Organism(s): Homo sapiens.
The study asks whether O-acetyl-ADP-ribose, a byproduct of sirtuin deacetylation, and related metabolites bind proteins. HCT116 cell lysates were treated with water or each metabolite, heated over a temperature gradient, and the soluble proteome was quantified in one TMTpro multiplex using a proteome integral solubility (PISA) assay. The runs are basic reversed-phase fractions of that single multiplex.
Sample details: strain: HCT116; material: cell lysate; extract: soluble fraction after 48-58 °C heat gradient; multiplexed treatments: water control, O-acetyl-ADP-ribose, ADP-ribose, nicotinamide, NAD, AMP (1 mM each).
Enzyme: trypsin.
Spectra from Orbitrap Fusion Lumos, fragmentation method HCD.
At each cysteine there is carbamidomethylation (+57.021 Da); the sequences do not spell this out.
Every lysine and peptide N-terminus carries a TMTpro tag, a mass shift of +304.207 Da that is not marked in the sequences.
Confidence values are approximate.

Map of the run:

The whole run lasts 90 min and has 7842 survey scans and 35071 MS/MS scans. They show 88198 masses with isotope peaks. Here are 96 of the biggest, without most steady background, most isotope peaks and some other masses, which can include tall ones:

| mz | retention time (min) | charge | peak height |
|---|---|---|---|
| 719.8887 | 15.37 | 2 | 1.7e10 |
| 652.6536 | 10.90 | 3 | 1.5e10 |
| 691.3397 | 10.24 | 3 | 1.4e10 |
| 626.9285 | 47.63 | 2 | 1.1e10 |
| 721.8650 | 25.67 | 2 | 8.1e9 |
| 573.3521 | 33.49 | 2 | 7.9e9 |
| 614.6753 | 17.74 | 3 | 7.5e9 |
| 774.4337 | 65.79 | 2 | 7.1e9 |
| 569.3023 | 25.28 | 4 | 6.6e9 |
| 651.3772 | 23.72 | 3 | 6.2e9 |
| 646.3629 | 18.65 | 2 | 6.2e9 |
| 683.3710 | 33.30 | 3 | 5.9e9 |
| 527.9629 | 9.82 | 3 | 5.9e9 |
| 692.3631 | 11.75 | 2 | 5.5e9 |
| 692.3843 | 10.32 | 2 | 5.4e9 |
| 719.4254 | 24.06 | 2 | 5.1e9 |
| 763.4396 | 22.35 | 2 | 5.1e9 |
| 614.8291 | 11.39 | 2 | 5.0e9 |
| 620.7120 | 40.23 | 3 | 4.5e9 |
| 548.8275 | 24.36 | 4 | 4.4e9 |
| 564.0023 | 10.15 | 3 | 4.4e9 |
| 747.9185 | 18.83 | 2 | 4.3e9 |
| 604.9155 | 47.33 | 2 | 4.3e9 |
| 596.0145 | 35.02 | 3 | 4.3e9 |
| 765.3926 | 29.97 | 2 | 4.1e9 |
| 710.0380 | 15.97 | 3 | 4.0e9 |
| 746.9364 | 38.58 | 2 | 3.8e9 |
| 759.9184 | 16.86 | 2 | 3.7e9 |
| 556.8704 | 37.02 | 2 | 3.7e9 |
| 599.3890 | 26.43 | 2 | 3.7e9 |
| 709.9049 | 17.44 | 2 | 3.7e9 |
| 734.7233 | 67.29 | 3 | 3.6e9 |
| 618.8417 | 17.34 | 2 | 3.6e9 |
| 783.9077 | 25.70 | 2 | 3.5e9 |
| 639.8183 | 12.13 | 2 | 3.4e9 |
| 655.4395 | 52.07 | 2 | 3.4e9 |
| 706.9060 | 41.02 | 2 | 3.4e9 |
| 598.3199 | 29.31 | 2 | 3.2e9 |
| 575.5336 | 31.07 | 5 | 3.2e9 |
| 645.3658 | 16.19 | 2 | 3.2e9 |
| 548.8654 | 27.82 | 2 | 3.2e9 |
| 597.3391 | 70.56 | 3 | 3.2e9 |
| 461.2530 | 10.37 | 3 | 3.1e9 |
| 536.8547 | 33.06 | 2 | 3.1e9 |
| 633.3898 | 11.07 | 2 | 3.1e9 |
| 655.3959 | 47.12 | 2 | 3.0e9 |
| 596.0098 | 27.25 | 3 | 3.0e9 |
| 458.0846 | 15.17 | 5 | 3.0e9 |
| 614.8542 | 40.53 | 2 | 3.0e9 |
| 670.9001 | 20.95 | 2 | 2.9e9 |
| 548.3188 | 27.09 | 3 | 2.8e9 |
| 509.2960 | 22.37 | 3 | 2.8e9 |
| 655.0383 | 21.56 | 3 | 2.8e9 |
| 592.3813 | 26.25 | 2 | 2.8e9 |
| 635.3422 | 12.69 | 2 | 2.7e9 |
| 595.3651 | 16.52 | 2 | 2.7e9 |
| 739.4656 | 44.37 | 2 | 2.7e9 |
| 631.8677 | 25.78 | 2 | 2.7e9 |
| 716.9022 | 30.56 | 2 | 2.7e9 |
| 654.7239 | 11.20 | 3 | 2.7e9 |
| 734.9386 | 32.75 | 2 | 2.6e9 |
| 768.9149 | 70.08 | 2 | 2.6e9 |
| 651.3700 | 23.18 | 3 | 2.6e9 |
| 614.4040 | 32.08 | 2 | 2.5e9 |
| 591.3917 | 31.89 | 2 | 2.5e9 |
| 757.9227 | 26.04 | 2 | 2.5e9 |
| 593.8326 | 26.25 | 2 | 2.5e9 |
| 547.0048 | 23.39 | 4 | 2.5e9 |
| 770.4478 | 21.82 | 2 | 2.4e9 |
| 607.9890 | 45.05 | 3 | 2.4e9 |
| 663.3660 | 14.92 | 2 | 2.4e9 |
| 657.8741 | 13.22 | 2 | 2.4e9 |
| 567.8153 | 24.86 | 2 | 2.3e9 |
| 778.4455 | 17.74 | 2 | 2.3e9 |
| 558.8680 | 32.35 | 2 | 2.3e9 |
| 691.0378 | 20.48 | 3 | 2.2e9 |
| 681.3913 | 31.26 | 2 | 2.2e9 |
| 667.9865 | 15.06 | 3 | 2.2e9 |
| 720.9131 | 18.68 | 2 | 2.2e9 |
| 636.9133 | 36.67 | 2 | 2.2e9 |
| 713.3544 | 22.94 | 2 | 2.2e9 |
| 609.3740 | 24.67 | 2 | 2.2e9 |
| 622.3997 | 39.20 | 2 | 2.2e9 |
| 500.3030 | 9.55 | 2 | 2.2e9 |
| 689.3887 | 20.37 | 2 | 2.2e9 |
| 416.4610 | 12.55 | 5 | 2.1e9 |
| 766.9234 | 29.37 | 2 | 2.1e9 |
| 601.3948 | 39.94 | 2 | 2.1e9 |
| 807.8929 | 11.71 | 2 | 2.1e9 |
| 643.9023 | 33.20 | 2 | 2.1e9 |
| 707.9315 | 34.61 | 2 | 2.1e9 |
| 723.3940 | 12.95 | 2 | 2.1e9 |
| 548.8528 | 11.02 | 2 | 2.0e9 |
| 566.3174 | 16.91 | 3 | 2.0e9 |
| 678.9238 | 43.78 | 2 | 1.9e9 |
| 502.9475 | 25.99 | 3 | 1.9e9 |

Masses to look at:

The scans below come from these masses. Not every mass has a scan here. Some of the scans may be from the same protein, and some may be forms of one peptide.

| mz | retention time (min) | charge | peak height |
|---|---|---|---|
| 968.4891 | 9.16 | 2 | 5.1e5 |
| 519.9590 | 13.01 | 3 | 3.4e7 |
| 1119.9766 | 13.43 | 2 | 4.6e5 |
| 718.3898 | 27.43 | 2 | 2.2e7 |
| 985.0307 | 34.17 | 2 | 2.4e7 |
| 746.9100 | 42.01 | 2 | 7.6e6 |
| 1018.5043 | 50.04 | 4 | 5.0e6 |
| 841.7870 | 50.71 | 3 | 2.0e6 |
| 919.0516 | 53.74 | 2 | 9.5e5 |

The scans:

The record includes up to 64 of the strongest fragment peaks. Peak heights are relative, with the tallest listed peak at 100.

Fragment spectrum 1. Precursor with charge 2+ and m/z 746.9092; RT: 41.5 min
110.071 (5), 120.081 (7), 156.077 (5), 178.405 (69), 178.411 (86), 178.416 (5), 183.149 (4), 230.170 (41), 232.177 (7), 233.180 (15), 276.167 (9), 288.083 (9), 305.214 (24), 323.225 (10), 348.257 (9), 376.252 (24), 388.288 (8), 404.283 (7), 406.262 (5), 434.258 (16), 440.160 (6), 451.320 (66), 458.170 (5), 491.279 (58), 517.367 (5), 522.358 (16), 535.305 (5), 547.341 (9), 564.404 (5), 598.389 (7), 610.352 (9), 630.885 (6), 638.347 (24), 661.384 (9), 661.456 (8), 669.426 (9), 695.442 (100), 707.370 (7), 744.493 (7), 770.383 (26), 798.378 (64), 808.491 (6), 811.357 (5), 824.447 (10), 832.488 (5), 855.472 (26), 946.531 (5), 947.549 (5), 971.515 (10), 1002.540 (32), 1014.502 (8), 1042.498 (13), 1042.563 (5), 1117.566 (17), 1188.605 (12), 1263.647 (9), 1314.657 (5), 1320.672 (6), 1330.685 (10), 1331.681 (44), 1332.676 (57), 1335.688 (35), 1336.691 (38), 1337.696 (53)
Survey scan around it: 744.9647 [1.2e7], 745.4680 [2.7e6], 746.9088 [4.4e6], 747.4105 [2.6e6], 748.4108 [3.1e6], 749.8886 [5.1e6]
Best candidate: ADFCPFK
Confidence: firm
Protein: A-kinase anchor protein 13 (AKAP13, Q12802)
Peak identities:
- F immonium, 120.081
- whole tag, 305.214
- a1, 348.257
- b1, 376.252
- y1, 451.320
- b2, 491.279
- y2, 598.389
- a3, 610.352
- b3, 638.347
- y3, 695.442
- a4, 770.383
- b4, 798.378
- y4, 855.472
- y5, 1002.540
- a6, 1014.502
- b6, 1042.498
- y6, 1117.566

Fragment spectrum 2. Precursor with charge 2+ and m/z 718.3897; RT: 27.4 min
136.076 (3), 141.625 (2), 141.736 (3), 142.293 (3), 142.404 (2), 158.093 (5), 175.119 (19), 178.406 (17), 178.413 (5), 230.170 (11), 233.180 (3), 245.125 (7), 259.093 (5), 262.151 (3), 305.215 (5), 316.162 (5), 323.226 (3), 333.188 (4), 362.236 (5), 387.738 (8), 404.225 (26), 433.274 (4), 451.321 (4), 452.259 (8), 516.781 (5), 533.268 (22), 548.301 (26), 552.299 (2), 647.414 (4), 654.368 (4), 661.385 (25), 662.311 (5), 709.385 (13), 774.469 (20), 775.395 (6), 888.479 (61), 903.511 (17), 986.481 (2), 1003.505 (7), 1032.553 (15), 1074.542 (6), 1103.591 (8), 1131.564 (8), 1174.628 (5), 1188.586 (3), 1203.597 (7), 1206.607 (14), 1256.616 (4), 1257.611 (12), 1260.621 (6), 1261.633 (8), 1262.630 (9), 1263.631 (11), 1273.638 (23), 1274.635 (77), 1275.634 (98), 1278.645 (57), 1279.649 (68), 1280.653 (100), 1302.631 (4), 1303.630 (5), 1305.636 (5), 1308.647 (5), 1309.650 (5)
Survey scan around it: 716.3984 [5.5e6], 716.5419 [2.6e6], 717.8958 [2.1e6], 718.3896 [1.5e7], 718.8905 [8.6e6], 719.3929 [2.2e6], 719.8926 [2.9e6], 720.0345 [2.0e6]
Best candidate: GADLIEEAASR
Confidence: firm
Protein: A-kinase anchor protein 13 (AKAP13, Q12802)
Peak identities:
- y1-NH3, 158.093
- y1, 175.119
- y2-NH3, 245.125
- y2, 262.151
- whole tag, 305.215
- y3-NH3, 316.162
- y3, 333.188
- b1, 362.236
- y4, 404.225
- b2, 433.274
- y5, 533.268
- b3, 548.301
- b4, 661.385
- y6, 662.311
- precursor-H2O++, 709.385
- b5, 774.469
- y7, 775.395
- y8, 888.479
- b6, 903.511
- y9-NH3, 986.481
- y9, 1003.505
- b7, 1032.553
- y10, 1074.542
- b8, 1103.591
- b9, 1174.628

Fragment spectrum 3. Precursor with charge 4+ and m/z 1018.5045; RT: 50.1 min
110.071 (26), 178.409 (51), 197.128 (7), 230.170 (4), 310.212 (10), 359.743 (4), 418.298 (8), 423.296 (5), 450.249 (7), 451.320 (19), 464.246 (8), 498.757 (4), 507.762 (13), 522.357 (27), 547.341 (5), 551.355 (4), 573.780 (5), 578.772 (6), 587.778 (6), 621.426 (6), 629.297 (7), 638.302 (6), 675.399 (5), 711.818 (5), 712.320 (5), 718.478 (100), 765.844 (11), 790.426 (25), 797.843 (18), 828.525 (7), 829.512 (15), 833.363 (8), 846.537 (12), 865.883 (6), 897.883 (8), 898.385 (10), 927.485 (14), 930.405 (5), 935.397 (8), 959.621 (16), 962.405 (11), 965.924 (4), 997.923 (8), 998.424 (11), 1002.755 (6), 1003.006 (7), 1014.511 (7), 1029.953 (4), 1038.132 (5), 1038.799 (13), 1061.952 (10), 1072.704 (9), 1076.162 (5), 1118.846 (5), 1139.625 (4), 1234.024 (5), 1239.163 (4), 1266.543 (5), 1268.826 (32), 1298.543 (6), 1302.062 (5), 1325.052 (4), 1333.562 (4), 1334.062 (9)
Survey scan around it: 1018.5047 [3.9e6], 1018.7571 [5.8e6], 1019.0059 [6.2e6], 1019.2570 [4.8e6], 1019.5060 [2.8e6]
Best candidate: LEGADHSCTM[+15.9949]GDAEEAQIDDEAHPVLLQPVAK
Confidence: firm
Protein: A-kinase anchor protein 13 (AKAP13, Q12802)
Peak identities:
- H immonium, 110.071
- int. PV, 197.128
- int. PVL, 310.212
- y4++, 359.743
- b1, 418.298
- int. PVLL, 423.296
- y1, 451.320
- b6++, 464.246
- b7-H2O++, 498.757
- b7++, 507.762
- y2, 522.357
- b2, 547.341
- int. PVLLQ, 551.355
- b8-H2O++, 578.772
- b8++, 587.778
- y3, 621.426
- b9-H2O++, 629.297
- b9++, 638.302
- b4, 675.399
- b10++, 711.818
- b10++ 13C, 712.320
- y4, 718.478
- b5, 790.426
- b12++, 797.843
- y5-NH3, 829.512
- b13++, 833.363
- y5, 846.537
- b14++, 897.883
- b14++ 13C, 898.385
- b6, 927.485
- y6, 959.621
- b15++, 962.405
- b16++, 997.923
- b16++ 13C, 998.424
- b7, 1014.511
- b26+++, 1038.132
- b17++, 1061.952
- y7, 1072.704
- y20++, 1239.163
- y9, 1268.826
- b22-NH3++, 1325.052
- b22++, 1333.562
- b22++ 13C, 1334.062

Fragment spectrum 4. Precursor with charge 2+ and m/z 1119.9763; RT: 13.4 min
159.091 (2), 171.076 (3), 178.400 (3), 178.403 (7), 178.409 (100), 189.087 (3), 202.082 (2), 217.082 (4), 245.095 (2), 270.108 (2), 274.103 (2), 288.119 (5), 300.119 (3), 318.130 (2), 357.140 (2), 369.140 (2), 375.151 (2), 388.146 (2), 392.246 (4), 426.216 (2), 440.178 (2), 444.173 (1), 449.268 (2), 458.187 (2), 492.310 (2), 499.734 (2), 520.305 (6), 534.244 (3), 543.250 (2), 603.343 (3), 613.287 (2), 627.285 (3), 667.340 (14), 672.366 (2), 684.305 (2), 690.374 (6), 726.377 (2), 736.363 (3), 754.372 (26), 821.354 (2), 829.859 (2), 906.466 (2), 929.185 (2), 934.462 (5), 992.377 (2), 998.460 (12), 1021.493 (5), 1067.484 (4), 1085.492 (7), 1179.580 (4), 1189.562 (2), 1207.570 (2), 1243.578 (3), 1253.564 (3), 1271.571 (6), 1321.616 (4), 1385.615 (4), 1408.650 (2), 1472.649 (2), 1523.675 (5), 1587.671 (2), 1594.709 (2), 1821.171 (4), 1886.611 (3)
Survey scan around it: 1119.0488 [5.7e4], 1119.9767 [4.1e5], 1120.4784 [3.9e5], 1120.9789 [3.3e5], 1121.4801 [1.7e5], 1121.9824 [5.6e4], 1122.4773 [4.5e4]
Best candidate: SGAM[+15.9949]SPM[+15.9949]SWNSDASTSEAS
Confidence: firm
Protein: FAS-associated death domain protein (FADD, Q13158)
Peak identities:
- W immonium, 159.091
- int. SDA, 274.103
- y3-H2O, 288.119
- int. TSE-H2O, 300.119
- int. TSE, 318.130
- y4-H2O, 375.151
- int. NSDA, 388.146
- b1, 392.246
- b2, 449.268
- a3, 492.310
- b3, 520.305
- b4-CH4SO, 603.343
- b4, 667.340
- b5-CH4SO, 690.374
- a5, 726.377
- b5-H2O, 736.363
- b5, 754.372
- b7-CH4SO, 934.462
- b7, 998.460
- b8-CH4SO, 1021.493
- b8-H2O, 1067.484
- b8, 1085.492
- b9-CH4SO, 1207.570
- a9, 1243.578
- b9-H2O, 1253.564
- b9, 1271.571
- b10-CH4SO, 1321.616
- b10, 1385.615
- b11-CH4SO, 1408.650
- b11, 1472.649
- b12-CH4SO, 1523.675
- b12, 1587.671
- b13-CH4SO, 1594.709

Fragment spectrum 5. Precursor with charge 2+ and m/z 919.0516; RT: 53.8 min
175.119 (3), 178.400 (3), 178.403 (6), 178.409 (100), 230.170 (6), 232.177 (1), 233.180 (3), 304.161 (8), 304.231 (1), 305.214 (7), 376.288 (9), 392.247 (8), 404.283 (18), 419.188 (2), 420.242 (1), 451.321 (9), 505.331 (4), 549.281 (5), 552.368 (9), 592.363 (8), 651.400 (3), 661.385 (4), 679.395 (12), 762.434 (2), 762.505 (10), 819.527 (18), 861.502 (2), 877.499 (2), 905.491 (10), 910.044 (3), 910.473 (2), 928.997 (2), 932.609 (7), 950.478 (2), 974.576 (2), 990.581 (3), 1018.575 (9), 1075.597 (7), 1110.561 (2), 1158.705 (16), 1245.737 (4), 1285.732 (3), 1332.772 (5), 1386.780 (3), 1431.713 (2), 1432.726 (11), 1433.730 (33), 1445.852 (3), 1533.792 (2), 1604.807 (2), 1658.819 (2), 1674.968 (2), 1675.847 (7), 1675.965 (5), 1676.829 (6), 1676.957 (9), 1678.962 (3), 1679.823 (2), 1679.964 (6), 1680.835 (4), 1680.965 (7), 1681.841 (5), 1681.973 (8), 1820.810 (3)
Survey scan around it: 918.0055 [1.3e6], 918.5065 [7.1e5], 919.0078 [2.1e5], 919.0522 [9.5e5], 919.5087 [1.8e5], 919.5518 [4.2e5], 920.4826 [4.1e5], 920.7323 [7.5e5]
Best candidate: SLSSPELGPLTK
Confidence: firm
Protein: A-kinase anchor protein 13 (AKAP13, Q12802)
Peak identities:
- whole tag, 305.214
- b1, 392.247
- y1, 451.321
- b2, 505.331
- y2, 552.368
- b3, 592.363
- a4, 651.400
- b4-H2O, 661.385
- b4, 679.395
- y4, 762.505
- y5, 819.527
- a6, 877.499
- b6, 905.491
- precursor-H2O++, 910.044
- y6, 932.609
- a7, 990.581
- b7, 1018.575
- b8, 1075.597
- y8, 1158.705
- y9, 1245.737
- b10, 1285.732
- y10, 1332.772
- b11, 1386.780
- y11, 1445.852

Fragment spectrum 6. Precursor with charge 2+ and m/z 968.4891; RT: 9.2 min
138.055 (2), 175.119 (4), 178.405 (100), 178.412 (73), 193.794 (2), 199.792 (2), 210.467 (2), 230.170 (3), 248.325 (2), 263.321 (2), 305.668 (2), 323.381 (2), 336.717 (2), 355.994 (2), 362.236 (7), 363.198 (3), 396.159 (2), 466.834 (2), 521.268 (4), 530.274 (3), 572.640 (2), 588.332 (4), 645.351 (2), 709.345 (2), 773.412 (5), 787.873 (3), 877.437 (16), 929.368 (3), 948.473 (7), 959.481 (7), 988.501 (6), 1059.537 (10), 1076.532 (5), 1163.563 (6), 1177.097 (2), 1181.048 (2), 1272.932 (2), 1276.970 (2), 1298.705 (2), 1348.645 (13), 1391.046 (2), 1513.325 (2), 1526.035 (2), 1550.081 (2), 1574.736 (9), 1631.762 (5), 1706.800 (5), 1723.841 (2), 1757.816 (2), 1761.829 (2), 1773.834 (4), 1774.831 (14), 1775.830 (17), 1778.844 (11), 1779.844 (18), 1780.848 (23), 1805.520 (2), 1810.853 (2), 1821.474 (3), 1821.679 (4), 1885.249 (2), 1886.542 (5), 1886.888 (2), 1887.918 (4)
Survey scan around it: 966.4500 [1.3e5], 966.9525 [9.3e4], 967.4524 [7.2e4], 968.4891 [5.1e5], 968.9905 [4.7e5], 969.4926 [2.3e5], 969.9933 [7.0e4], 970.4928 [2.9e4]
Best candidate: GPEGQSQAPASTSASTR
Confidence: firm
Protein: A-kinase anchor protein 13 (AKAP13, Q12802)
Peak identities:
- y1, 175.119
- b1, 362.236
- y3, 363.198
- y5, 521.268
- b3, 588.332
- b4, 645.351
- y7, 709.345
- b5, 773.412
- y16++, 787.873
- y9, 877.437
- y10, 948.473
- precursor-H2O++, 959.481
- b7, 988.501
- b8, 1059.537
- y11, 1076.532
- y12, 1163.563
- y14, 1348.645
- y16, 1574.736

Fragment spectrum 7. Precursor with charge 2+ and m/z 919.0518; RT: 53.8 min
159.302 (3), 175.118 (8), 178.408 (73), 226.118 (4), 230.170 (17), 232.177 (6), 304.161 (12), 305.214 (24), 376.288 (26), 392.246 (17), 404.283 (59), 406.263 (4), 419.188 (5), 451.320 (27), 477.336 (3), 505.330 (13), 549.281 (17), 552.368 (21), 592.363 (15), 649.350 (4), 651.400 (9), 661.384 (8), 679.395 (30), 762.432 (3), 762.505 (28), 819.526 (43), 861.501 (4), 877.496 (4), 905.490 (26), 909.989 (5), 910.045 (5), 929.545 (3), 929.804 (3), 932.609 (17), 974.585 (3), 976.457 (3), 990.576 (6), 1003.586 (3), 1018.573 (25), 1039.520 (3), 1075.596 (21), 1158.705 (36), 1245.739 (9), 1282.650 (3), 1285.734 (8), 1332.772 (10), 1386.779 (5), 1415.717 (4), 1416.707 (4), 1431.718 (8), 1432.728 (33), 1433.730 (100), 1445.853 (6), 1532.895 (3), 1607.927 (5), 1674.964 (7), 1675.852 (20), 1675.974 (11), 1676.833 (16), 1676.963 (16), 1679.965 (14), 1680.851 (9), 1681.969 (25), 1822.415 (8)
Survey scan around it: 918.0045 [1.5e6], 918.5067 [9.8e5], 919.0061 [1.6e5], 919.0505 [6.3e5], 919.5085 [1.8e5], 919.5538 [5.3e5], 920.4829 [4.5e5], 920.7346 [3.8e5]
The same precursor as scan 5 and at about the same time. Recurring here: scan 5's y2, y4, y5, y6, y8, y9, y10 and y11.
Best candidate: SLSSPELGPLTK
Confidence: firm
Protein: A-kinase anchor protein 13 (AKAP13, Q12802)
Peak identities:
- whole tag, 305.214
- b1, 392.246
- y1, 451.320
- a2, 477.336
- b2, 505.330
- y2, 552.368
- b3, 592.363
- a4, 651.400
- b4-H2O, 661.384
- b4, 679.395
- y4, 762.505
- y5, 819.526
- a6, 877.496
- b6, 905.490
- precursor-H2O++, 910.045
- y6, 932.609
- a7, 990.576
- b7, 1018.573
- b8, 1075.596
- y8, 1158.705
- y9, 1245.739
- b10, 1285.734
- y10, 1332.772
- b11, 1386.779
- y11, 1445.853

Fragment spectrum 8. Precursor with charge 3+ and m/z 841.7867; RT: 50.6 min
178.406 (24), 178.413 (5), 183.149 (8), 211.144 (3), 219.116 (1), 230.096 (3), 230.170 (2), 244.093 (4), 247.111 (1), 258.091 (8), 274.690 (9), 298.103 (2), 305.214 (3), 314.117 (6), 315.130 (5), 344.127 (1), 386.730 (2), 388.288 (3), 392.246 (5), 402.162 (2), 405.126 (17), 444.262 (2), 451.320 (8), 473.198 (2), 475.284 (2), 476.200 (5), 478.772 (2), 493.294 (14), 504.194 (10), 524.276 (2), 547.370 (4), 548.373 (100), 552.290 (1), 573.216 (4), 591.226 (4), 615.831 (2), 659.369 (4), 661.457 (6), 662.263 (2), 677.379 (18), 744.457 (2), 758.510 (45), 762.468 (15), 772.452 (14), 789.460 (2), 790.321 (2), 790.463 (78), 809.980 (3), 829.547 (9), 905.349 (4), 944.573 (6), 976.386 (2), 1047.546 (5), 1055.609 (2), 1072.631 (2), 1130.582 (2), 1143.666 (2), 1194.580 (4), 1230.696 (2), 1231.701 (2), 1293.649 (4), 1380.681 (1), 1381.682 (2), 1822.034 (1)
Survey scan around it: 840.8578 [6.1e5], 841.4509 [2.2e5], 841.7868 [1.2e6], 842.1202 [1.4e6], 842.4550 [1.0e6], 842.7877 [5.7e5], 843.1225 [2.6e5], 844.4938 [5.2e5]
Best candidate: STPSLPCM[+15.9949]VSAQDAPLPK
Confidence: firm
Protein: A-kinase anchor protein 13 (AKAP13, Q12802)
Peak identities:
- int. LP-CO, 183.149
- int. LP, 211.144
- int. M[+15.9949]V-CO, 219.116
- int. PC-CO, 230.096
- int. QD, 244.093
- int. M[+15.9949]V, 247.111
- int. PC, 258.091
- y2++, 274.690
- whole tag, 305.214
- int. AQD, 315.130
- b1, 392.246
- int. SAQD, 402.162
- int. PCM[+15.9949], 405.126
- y1, 451.320
- b2-H2O, 475.284
- b2, 493.294
- int. PCM[+15.9949]V, 504.194
- y2, 548.373
- int. PCM[+15.9949]VS, 591.226
- b4-H2O, 659.369
- y3, 661.457
- int. PCM[+15.9949]VSA, 662.263
- b4, 677.379
- y4, 758.510
- a5, 762.468
- b5-H2O, 772.452
- b5, 790.463
- y5, 829.547
- y6, 944.573
- b7, 1047.546
- y7-NH3, 1055.609
- y7, 1072.631
- b8-CH4SO, 1130.582
- y8, 1143.666
- b8, 1194.580
- y9, 1230.696
- y9 13C, 1231.701
- b9, 1293.649
- b10, 1380.681
- b10 13C, 1381.682

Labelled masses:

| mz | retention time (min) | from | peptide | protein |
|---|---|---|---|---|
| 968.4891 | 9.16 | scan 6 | GPEGQSQAPASTSASTR | AKAP13 |
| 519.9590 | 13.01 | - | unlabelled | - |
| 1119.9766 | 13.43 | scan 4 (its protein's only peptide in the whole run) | SGAM[+15.9949]SPM[+15.9949]SWNSDASTSEAS | FADD (rests on one peptide) |
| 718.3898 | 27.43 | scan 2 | GADLIEEAASR | AKAP13 |
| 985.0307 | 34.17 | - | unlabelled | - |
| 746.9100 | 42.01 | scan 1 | ADFCPFK | AKAP13 |
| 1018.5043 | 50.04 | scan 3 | LEGADHSCTM[+15.9949]GDAEEAQIDDEAHPVLLQPVAK | AKAP13 |
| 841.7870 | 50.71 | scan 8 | STPSLPCM[+15.9949]VSAQDAPLPK | AKAP13 |
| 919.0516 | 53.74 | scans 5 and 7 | SLSSPELGPLTK | AKAP13 |

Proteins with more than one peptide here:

- Scans 1, 2, 3, 5, 6, 7 and 8: 6 peptides of A-kinase anchor protein 13 (AKAP13, Q12802). These scans cover residues 729-735, 1162-1193, 1226-1254, 1279-1290 and 2756-2772 of its 2813 residues.